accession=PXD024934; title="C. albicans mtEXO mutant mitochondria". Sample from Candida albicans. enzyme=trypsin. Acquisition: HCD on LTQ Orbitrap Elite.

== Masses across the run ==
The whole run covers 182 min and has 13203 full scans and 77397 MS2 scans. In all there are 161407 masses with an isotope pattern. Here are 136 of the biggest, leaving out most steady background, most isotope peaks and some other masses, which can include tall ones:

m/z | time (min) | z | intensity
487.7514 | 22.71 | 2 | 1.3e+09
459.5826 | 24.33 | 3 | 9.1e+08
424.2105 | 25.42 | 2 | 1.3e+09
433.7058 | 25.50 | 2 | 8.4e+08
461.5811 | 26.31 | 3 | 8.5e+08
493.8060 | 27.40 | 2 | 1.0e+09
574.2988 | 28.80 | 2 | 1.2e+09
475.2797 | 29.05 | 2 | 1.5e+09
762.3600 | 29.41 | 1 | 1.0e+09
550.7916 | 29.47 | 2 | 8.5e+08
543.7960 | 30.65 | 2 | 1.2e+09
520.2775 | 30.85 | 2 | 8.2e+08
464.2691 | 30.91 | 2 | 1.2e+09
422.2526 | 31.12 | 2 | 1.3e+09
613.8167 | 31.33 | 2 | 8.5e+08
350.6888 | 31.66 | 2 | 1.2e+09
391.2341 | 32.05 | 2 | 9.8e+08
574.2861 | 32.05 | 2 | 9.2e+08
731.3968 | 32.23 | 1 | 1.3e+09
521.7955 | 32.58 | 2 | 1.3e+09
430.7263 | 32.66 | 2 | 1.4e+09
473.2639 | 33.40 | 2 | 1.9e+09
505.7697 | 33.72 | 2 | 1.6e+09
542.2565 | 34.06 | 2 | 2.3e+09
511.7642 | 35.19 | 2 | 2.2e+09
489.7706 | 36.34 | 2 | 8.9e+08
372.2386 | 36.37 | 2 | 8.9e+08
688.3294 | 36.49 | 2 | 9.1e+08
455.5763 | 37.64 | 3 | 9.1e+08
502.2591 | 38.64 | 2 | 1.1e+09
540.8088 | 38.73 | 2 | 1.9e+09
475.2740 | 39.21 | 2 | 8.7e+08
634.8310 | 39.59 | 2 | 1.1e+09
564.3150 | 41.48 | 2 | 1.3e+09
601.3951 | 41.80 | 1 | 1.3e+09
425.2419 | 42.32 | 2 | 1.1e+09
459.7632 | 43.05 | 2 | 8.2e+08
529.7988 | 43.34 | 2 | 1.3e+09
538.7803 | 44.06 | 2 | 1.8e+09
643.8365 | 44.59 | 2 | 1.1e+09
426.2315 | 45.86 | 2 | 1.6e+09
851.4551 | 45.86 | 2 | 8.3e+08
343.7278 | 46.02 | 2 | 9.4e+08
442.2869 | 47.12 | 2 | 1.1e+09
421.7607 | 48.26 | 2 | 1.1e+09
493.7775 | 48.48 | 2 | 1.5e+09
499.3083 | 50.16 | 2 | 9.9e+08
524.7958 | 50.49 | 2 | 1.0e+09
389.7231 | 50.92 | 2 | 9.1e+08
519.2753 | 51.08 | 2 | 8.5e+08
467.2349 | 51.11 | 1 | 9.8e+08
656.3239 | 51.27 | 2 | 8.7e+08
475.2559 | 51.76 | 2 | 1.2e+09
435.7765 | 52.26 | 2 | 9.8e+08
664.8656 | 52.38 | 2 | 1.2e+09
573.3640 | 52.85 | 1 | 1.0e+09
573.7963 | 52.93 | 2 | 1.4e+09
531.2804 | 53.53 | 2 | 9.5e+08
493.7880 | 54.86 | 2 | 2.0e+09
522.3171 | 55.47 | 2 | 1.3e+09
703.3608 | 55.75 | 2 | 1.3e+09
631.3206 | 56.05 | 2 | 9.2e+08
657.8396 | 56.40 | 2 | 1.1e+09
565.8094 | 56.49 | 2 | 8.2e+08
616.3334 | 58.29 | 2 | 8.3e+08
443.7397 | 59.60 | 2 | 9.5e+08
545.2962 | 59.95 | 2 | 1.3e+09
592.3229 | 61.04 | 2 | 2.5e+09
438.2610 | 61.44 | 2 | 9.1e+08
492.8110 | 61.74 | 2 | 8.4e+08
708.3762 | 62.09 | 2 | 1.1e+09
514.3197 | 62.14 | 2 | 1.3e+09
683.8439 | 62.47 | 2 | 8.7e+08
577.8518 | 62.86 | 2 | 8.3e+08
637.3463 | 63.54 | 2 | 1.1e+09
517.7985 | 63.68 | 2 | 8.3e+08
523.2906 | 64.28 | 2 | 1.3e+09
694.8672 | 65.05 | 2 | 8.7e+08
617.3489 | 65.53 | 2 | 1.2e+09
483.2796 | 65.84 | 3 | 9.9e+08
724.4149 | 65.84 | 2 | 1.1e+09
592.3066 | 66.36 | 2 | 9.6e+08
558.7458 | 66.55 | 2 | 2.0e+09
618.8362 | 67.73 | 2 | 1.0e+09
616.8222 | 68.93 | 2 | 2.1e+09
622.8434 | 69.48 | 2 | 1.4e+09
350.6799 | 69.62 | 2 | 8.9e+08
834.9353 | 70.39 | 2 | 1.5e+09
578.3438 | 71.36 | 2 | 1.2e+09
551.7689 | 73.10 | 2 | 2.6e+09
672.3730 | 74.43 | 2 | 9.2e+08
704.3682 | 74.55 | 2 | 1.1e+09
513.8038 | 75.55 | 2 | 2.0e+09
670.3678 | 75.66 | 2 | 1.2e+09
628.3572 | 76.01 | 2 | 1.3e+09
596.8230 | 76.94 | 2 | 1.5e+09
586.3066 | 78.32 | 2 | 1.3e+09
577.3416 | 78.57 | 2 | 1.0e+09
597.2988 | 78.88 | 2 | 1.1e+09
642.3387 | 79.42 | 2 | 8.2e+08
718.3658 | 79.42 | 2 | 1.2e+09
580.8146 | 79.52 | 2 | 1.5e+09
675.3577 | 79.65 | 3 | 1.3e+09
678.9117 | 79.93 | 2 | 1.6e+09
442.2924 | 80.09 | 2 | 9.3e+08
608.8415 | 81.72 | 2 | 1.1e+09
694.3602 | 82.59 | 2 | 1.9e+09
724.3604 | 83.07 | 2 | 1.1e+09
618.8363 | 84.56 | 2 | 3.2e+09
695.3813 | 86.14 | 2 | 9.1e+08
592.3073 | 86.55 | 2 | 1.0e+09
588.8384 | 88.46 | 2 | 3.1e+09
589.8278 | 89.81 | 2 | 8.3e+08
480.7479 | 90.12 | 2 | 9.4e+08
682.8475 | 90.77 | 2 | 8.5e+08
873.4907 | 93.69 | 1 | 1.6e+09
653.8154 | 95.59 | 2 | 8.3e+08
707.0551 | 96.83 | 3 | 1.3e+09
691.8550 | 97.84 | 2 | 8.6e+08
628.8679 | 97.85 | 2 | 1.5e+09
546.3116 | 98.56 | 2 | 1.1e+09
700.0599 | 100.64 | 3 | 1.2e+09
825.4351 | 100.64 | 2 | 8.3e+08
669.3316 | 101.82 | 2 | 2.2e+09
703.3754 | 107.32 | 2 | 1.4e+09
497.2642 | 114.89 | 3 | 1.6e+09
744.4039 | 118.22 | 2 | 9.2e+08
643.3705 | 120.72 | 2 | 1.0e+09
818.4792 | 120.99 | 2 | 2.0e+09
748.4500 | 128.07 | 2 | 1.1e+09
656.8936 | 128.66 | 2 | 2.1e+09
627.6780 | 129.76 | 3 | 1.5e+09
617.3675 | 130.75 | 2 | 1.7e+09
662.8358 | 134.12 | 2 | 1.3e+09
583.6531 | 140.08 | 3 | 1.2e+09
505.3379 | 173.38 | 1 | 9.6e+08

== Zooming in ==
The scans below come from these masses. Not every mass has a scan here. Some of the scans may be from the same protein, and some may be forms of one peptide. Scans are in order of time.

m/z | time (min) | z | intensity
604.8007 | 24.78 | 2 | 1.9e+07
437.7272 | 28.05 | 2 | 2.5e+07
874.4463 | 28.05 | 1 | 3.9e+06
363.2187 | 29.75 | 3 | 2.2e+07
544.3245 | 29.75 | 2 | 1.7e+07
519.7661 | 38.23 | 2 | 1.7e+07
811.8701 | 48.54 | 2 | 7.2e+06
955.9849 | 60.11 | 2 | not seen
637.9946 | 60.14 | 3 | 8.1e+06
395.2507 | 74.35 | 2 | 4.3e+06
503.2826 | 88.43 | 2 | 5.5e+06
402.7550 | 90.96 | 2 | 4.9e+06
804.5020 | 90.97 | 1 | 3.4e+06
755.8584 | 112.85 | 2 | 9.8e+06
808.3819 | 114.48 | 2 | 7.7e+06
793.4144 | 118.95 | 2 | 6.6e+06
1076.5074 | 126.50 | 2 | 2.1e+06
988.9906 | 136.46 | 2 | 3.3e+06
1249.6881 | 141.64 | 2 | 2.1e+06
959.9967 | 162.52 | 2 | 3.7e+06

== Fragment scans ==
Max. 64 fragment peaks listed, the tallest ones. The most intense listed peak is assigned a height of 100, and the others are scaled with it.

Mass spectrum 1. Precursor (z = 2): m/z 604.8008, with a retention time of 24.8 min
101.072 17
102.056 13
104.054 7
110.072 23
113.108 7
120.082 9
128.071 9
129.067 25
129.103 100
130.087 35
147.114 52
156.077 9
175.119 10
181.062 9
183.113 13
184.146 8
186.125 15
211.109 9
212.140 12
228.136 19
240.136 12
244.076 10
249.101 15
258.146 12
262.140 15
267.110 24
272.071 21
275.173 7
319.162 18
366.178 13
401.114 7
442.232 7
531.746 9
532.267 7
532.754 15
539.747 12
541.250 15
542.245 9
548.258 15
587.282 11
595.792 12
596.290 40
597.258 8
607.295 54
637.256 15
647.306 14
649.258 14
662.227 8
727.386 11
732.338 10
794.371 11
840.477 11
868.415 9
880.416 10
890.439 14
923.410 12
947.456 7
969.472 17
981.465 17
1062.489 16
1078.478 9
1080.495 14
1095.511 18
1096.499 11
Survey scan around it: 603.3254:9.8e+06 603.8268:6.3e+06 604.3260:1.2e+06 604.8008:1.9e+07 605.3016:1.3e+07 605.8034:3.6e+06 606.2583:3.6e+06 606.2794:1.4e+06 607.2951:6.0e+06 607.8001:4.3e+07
Possible sequences:
1) LNTNGDFKGDK: moderate, 75%
Explained peaks:
120.08 immonium F
129.10 y1-H2O
130.09 y1-NH3
147.11 y1
211.11 b2-NH3
228.14 b2
262.14 y2
319.16 y3
531.75 b10^2
539.75 y10-NH3^2
548.26 y10^2
595.79 precursor-H2O^2
596.29 precursor-NH3^2
597.26 b6-H2O
880.42 y8
890.44 b8
947.46 b9
981.47 y9
1062.49 b10
1078.48 y10-NH3
1095.51 y10

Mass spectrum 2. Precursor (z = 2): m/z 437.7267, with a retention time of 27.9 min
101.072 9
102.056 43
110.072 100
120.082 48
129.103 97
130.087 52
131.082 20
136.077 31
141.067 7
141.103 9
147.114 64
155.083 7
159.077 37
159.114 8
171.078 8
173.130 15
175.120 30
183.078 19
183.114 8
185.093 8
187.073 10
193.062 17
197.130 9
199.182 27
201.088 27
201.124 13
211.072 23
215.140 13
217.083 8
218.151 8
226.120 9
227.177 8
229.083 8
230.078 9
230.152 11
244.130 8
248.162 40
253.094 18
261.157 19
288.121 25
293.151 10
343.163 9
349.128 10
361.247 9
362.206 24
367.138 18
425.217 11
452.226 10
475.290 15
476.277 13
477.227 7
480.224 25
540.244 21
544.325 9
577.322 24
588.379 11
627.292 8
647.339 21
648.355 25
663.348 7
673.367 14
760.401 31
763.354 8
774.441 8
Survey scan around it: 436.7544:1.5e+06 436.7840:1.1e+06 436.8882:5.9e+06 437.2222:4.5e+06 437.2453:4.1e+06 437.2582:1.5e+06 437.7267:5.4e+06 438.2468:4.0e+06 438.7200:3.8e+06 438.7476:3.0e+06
Possible sequences:
1) HDNLFTK: very high, 99%
Explained peaks:
110.07 immonium H
120.08 immonium F
129.10 y1-H2O
130.09 y1-NH3
147.11 y1
230.15 y2-H2O
248.16 y2
253.09 b2
343.16 internal-DNL
349.13 b3-H2O
367.14 b3
452.23 a4
480.22 b4
627.29 b5
Probably mixed in: TGEILTNK, 2+, precursor 438.25. Ions: b2 159.08, y2 261.16, b3 288.12, y3 362.21, y4 475.29, y5 588.38, y7 774.44

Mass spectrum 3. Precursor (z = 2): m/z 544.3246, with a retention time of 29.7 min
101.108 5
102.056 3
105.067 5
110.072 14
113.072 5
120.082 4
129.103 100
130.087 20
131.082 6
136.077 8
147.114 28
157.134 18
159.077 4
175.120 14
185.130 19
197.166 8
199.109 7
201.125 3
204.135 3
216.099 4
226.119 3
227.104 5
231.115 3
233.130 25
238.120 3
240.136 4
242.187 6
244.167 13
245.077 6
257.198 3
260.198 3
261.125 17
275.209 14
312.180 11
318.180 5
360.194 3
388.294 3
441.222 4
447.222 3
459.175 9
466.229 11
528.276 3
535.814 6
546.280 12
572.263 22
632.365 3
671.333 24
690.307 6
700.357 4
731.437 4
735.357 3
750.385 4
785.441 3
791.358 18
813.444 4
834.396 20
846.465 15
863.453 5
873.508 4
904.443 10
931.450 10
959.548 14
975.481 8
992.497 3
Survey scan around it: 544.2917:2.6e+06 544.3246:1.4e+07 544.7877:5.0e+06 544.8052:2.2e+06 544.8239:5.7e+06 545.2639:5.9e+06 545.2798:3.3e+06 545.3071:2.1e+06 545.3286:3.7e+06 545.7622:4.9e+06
Possible sequences:
1) KLDVDEIKK: very high, 99%
Explained peaks:
101.11 a1
102.06 immonium E
129.10 y1-H2O
130.09 y1-NH3
147.11 y1
242.19 b2
257.20 y2-H2O
275.21 y2
388.29 y3
535.81 precursor-NH3^2
632.37 y5
700.36 b6
731.44 y6
785.44 a7
813.44 b7
846.47 y7
959.55 y8
Probably mixed in: GTPYVMEHR, 2+, precursor 545.26. Ions: b2 159.08, y1 175.12, y2 312.18, y3 441.22, y4 572.26, y5 671.33, y6 834.40, y7 931.45

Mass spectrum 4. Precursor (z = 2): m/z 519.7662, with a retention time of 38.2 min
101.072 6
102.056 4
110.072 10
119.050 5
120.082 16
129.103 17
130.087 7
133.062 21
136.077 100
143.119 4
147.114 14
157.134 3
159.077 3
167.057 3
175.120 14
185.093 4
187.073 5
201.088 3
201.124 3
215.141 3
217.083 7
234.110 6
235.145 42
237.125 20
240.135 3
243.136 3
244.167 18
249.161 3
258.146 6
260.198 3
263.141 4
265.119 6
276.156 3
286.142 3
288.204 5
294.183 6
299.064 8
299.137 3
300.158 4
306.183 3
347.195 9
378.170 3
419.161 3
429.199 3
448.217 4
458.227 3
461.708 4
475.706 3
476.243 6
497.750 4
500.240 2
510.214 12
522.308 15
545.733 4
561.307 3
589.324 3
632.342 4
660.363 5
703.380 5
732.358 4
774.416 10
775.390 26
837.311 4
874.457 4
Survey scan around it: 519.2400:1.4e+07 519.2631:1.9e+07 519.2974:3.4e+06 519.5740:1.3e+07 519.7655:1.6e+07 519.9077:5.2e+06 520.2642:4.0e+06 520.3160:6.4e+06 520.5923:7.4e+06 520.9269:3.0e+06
Possible sequences:
1) YVDAIEAEK at M+1: very high, 99%
Explained peaks:
102.06 immonium E
129.10 y1-H2O
130.09 y1-NH3
136.08 immonium Y
147.11 y1
159.08 internal-DA-CO
187.07 internal-DA
201.09 internal-EA
215.14 internal-IE-CO
235.15 a2
243.14 internal-IE
258.15 y2-H2O
263.14 b2
276.16 y2
286.14 internal-VDA
300.16 internal-DAI
347.20 y3
378.17 b3
429.20 internal-DAIE
458.23 y4-H2O
476.24 y4
589.32 y5
660.36 y6
775.39 y7
874.46 y8

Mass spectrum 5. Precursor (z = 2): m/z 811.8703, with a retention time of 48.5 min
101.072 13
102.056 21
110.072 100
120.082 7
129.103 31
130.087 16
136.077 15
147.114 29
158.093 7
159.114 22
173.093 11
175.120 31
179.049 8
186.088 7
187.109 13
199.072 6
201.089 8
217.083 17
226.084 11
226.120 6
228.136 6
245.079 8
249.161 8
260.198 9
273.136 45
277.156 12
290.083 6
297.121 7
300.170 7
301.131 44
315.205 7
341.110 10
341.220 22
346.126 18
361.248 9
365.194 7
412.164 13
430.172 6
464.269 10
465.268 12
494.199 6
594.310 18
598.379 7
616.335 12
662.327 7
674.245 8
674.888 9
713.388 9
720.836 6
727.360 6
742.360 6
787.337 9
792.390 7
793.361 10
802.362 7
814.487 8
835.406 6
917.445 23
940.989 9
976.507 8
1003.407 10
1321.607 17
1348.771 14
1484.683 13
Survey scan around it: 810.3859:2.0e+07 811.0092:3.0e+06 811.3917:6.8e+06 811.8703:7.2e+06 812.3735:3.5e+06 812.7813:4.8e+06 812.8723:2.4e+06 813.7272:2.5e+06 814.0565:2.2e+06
Possible sequences:
1) HYEEDLSEEETIK at M+1: very high, 99%
Explained peaks:
102.06 immonium E
110.07 immonium H
129.10 y1-H2O
130.09 y1-NH3
136.08 immonium Y
147.11 y1
199.07 internal-SE-H2O
217.08 internal-SE
245.08 internal-ED
260.20 y2
273.14 a2
301.13 b2
346.13 internal-SEE
361.25 y3
412.16 b3-H2O
430.17 b3
674.25 b5
787.34 b6
802.36 precursor-H2O^2
835.41 y7
1003.41 b8
1321.61 y11
1484.68 y12

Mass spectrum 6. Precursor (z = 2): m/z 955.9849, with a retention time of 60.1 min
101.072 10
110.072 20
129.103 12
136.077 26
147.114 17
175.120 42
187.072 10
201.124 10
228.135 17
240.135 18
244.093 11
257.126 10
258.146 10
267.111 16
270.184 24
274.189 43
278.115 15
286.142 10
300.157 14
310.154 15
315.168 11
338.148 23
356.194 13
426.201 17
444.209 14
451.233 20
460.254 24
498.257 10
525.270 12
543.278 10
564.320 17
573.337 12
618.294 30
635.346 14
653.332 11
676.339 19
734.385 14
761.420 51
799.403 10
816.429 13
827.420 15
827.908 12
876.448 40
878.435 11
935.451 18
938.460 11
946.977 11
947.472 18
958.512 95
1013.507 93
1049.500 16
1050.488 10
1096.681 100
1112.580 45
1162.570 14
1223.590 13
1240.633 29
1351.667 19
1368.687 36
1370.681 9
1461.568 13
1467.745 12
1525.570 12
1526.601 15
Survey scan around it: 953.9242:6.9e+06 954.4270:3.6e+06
Possible sequences:
1) GSIGEVQQVHDSTIGEVR: very high, 99%
Explained peaks:
101.07 immonium Q
110.07 immonium H
175.12 y1
187.07 internal-GE
201.12 internal-SI
228.14 internal-VQ
240.14 b3-H2O
257.13 internal-QQ
258.15 b3
274.19 y2
286.14 internal-GEV
300.16 internal-IGE
315.17 b4
356.19 internal-VQQ
426.20 b5-H2O
444.21 b5
460.25 y4
498.26 y9-H2O^2
525.27 b6-H2O
543.28 b6
573.34 y5
653.33 b7-H2O
676.34 y12-NH3^2
734.39 y13^2
761.42 y7
799.40 b8
827.42 y15^2
876.45 y8
946.98 precursor-H2O^2
947.47 precursor-NH3^2
1013.51 y9
1112.58 y10
1240.63 y11
1351.67 y12-NH3
1368.69 y12
1467.75 y13

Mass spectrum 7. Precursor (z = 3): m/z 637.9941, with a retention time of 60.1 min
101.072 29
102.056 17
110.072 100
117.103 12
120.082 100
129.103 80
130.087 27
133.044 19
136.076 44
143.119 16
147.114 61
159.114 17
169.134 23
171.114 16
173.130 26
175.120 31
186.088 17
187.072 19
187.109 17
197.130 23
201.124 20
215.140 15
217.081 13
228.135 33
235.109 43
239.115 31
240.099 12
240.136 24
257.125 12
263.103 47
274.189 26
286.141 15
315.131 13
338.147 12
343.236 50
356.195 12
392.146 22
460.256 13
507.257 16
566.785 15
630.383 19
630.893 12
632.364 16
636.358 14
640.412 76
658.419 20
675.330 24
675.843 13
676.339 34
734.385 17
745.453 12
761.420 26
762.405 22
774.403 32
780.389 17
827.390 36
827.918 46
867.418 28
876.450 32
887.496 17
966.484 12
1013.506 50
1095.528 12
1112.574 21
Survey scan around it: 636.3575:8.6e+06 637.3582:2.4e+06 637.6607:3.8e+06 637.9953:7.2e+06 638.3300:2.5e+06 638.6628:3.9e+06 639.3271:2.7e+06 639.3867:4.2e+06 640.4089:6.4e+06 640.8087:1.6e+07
Possible sequences:
1) GSIGEVQQVHDSTIGEVR at M+1: high, 90%
Explained peaks:
101.07 immonium Q
102.06 immonium E
110.07 immonium H
175.12 y1
240.14 b3-H2O
274.19 y2
286.14 internal-GEV
356.20 internal-VQQ
460.26 y4
507.26 y9^2
675.84 y12-H2O^2
676.34 y12-NH3^2
734.39 y13^2
761.42 y7
876.45 y8
1013.51 y9
1112.57 y10

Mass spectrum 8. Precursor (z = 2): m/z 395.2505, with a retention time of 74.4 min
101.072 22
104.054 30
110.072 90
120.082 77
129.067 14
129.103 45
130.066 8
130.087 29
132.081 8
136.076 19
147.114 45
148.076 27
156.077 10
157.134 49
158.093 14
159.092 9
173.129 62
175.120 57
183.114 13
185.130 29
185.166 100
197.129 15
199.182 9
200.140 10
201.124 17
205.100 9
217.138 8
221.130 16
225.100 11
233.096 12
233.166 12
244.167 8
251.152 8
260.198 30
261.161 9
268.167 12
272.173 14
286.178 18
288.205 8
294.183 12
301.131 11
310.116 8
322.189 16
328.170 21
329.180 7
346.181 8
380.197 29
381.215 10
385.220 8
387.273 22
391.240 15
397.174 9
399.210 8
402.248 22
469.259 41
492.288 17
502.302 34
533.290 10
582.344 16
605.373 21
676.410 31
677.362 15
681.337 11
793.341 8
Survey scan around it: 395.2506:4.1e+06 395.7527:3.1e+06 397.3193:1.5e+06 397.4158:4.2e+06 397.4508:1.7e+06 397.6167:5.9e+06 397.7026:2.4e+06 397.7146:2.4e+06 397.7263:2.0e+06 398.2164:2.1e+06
Possible sequences:
1) IALTMLK: very high, 99%
Explained peaks:
104.05 immonium M
129.10 y1-H2O
130.09 y1-NH3
147.11 y1
157.13 a2
185.13 b2
260.20 y2
268.17 internal-ALT-H2O
286.18 internal-ALT
294.18 y5-H2O^2
328.17 internal-LTM-H2O
346.18 internal-LTM
391.24 y3
492.29 y4
605.37 y5
676.41 y6

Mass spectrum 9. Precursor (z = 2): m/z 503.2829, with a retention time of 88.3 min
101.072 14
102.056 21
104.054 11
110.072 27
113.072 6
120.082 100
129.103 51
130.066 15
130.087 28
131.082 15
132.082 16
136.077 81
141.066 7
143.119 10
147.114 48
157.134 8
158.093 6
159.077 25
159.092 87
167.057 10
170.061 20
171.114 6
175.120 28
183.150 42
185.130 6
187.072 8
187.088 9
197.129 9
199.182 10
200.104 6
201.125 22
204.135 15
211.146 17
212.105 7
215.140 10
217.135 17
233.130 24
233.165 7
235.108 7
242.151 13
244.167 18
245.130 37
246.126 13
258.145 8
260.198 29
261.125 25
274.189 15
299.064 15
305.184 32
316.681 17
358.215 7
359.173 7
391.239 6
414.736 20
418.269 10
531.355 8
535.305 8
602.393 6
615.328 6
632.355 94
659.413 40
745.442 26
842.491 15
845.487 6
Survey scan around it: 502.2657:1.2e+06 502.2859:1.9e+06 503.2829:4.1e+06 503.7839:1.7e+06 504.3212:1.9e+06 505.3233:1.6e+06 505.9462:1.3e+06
Possible sequences:
1) YPLPNFVR: very high, 99%
Explained peaks:
120.08 immonium F
136.08 immonium Y
158.09 y1-NH3
175.12 y1
233.13 a2
261.13 b2
274.19 y2
316.68 y5^2
359.17 internal-PNF
535.31 y4
615.33 y5-NH3
632.36 y5
745.44 y6
842.49 y7

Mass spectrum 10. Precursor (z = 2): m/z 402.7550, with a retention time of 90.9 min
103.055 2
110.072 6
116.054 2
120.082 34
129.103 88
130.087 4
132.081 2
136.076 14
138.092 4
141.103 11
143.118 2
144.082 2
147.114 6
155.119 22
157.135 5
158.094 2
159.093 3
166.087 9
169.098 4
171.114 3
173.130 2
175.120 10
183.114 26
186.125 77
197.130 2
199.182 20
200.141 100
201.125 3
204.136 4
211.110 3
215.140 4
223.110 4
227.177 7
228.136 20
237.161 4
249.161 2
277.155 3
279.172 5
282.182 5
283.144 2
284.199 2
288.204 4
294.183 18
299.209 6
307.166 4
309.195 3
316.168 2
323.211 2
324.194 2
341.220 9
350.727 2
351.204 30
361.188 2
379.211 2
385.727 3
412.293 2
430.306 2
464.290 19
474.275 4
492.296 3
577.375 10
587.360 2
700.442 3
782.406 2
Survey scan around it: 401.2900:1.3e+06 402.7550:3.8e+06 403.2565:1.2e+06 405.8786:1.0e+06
Possible sequences:
1) NLLIGKF: very high, 99%
Explained peaks:
120.08 immonium F
166.09 y1
200.14 a2
211.11 b2-NH3
228.14 b2
277.16 y2-NH3
284.20 internal-LIG
294.18 y2
299.21 internal-IGK
323.21 b3-H2O
324.19 b3-NH3
341.22 b3
351.20 y3
412.29 internal-LIGK
464.29 y4
577.38 y5

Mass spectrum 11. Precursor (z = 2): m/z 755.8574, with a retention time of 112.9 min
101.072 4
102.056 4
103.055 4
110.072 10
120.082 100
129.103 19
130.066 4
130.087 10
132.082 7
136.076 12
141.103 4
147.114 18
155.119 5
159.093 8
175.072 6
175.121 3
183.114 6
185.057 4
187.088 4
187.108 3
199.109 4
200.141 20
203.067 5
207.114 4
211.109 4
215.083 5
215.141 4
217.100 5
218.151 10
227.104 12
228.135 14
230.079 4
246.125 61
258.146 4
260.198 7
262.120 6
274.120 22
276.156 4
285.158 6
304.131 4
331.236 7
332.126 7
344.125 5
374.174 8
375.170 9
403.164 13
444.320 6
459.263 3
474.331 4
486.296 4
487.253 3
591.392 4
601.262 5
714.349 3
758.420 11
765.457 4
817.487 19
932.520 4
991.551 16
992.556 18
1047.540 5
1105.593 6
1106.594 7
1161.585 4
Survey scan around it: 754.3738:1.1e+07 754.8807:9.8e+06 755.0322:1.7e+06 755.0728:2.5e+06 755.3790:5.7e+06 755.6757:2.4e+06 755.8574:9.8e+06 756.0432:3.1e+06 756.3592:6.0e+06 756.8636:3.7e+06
Possible sequences:
1) DSFNDDPEFLLAK: very high, 99%
Explained peaks:
102.06 immonium E
120.08 immonium F
129.10 y1-H2O
130.09 y1-NH3
147.11 y1
175.07 a2
185.06 b2-H2O
200.14 y2-H2O
203.07 b2
218.15 y2
331.24 y3
332.13 b3-H2O
374.17 internal-PEF
444.32 y4
591.39 y5
817.49 y7
932.52 y8
1047.54 y9
1161.59 y10

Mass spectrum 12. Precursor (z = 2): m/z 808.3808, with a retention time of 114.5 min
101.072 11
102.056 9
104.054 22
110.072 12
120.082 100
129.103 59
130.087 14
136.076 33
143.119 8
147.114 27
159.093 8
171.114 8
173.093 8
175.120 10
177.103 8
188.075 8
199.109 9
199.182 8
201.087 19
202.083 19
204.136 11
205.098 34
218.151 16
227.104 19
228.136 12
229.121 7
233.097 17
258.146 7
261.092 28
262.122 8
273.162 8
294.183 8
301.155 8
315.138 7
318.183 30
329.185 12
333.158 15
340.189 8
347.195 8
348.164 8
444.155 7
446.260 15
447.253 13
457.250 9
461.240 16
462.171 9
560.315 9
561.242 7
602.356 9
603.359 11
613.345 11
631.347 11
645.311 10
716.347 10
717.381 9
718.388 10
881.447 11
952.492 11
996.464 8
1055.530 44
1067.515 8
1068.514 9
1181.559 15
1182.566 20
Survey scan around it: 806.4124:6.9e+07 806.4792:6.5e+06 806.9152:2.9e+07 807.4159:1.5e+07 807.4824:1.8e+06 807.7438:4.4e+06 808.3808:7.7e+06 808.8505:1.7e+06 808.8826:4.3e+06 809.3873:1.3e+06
Possible sequences:
1) MESNVPEIAGMYFK: very high, 99%
Explained peaks:
102.06 immonium E
104.05 immonium M
120.08 immonium F
129.10 y1-H2O
130.09 y1-NH3
136.08 immonium Y
147.11 y1
233.10 a2
261.09 b2
294.18 y2
301.16 internal-SNV
340.19 internal-PEI
444.16 b4-H2O
457.25 y3
462.17 b4
561.24 b5
645.31 y5
716.35 y6
1055.53 y9

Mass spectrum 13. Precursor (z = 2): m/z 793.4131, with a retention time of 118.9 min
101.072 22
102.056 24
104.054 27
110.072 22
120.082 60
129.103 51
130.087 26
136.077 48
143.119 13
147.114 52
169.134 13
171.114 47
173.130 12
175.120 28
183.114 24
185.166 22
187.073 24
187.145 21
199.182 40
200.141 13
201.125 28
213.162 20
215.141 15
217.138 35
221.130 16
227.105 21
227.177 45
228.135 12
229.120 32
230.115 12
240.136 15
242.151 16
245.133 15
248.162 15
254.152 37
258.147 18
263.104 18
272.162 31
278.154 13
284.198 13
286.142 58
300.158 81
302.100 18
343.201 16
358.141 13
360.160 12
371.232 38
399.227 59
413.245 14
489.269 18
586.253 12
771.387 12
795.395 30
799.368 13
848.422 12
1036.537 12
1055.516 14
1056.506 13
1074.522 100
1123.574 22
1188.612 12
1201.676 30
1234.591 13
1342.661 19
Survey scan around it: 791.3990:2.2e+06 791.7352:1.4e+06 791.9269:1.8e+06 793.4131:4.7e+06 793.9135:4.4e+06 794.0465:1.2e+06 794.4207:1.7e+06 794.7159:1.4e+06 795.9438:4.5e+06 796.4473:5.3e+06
Possible sequences:
1) IGEVIPEMLDNVEK: very high, 99%
Explained peaks:
102.06 immonium E
104.05 immonium M
129.10 y1-H2O
130.09 y1-NH3
143.12 a2
147.11 y1
171.11 b2
258.15 y2-H2O
272.16 a3
286.14 internal-GEV
300.16 b3
360.16 internal-MLD
371.23 a4
399.23 b4
489.27 y4
848.42 y7
1056.51 y9-H2O
1074.52 y9

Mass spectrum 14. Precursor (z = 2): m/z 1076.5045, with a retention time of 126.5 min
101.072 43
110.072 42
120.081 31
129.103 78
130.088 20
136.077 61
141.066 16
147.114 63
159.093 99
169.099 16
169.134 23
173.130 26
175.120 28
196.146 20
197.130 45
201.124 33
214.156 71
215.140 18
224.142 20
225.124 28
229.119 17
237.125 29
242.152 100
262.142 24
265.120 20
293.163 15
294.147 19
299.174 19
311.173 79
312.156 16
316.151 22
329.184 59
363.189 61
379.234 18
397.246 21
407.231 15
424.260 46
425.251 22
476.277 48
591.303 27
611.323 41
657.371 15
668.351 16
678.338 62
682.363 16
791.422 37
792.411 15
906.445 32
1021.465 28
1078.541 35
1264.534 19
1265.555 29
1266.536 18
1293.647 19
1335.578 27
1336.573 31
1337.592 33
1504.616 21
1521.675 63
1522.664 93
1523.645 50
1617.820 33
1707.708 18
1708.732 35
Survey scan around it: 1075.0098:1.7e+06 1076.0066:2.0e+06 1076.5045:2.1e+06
Possible sequences: none found

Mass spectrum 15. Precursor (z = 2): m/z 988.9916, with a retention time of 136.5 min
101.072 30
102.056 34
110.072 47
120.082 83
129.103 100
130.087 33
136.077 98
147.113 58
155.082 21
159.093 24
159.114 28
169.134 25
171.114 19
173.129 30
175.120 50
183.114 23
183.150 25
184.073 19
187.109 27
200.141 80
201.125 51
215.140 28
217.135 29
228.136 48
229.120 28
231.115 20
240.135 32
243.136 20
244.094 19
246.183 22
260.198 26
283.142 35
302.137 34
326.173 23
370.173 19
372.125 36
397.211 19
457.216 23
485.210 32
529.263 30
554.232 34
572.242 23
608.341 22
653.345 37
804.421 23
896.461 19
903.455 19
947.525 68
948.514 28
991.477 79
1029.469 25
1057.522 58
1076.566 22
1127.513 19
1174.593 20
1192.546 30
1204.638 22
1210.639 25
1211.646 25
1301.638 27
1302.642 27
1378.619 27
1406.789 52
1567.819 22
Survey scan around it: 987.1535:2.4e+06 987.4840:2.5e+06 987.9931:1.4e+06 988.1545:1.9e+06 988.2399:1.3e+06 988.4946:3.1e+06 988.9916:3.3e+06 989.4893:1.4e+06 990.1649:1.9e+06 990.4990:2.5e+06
Possible sequences: no peptide assigned

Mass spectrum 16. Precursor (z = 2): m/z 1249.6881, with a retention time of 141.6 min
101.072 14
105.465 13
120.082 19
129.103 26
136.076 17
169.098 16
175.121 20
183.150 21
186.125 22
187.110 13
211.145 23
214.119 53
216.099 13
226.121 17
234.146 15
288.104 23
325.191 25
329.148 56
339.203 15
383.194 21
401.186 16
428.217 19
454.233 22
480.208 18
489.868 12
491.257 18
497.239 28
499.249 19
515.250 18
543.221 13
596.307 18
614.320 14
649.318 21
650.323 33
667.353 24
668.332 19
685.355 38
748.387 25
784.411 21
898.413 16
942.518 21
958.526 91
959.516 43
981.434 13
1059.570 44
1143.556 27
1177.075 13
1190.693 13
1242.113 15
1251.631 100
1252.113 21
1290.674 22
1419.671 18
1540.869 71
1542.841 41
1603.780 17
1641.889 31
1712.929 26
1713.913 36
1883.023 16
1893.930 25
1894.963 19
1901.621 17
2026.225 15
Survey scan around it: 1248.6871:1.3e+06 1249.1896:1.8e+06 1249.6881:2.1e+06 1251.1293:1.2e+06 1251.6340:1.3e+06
Possible sequences: no confident match

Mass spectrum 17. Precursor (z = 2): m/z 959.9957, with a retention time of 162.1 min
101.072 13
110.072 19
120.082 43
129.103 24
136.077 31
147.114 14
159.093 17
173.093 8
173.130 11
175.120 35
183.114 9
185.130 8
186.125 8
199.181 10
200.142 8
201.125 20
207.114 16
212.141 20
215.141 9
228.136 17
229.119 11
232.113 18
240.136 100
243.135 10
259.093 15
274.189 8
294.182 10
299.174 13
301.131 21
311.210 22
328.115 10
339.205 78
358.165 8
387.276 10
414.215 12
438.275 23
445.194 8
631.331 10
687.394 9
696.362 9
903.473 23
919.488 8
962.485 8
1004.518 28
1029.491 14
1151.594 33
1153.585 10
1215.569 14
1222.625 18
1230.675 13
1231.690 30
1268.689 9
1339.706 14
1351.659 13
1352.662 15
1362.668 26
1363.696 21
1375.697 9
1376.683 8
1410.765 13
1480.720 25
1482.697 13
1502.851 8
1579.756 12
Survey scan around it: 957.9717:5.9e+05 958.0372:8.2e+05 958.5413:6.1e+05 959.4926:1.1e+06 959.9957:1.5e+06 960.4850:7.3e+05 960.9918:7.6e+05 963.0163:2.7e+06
Possible sequences: none found

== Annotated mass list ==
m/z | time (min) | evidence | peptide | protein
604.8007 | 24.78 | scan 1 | LNTNGDFKGDK (uncertain) | -
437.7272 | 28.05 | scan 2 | HDNLFTK | ABG1
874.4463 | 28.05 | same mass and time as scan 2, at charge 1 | HDNLFTK | ABG1
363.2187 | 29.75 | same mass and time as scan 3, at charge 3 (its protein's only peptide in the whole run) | KLDVDEIKK | PRE6 (rests on one peptide)
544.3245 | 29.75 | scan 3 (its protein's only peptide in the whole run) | KLDVDEIKK | PRE6 (rests on one peptide)
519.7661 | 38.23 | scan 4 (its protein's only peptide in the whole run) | YVDAIEAEK at M+1 | PRE6 (rests on one peptide)
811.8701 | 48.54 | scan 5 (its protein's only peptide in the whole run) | HYEEDLSEEETIK at M+1 | PRE6 (rests on one peptide)
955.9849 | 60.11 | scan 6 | GSIGEVQQVHDSTIGEVR | SEC6
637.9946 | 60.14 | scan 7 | GSIGEVQQVHDSTIGEVR at M+1 | SEC6
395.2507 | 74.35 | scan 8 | IALTMLK | SEC6
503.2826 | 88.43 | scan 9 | YPLPNFVR | SEC6
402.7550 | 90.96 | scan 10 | NLLIGKF | ERG2
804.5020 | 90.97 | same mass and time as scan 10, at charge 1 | NLLIGKF | ERG2
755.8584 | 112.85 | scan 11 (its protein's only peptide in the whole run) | DSFNDDPEFLLAK | Serine/threonine-protein phosphatase (Q59R13) (rests on one peptide)
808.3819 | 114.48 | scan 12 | MESNVPEIAGMYFK | ILS1
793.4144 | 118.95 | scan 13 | IGEVIPEMLDNVEK | ILS1
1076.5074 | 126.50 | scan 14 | no label | -
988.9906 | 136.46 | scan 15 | no label | -
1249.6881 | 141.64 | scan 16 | no label | -
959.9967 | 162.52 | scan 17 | no label | -

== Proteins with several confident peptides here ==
- Scans 3, 4 and 5: 3 peptides of Proteasome subunit alpha type (PRE6, A0A1D8PSS4). These scans cover residues 178-190 and 220-237 of its 250 residues.
- Scans 6, 7, 8 and 9: 3 peptides of SNARE-binding exocyst subunit (SEC6, Q5A7K3). These scans cover residues 70-87, 139-146 and 447-453 of its 819 residues.
- Scans 12 and 13: 2 peptides of Isoleucine--tRNA ligase, cytoplasmic (ILS1, Q59RI1). These scans cover residues 366-379 and 427-440 of its 1088 residues.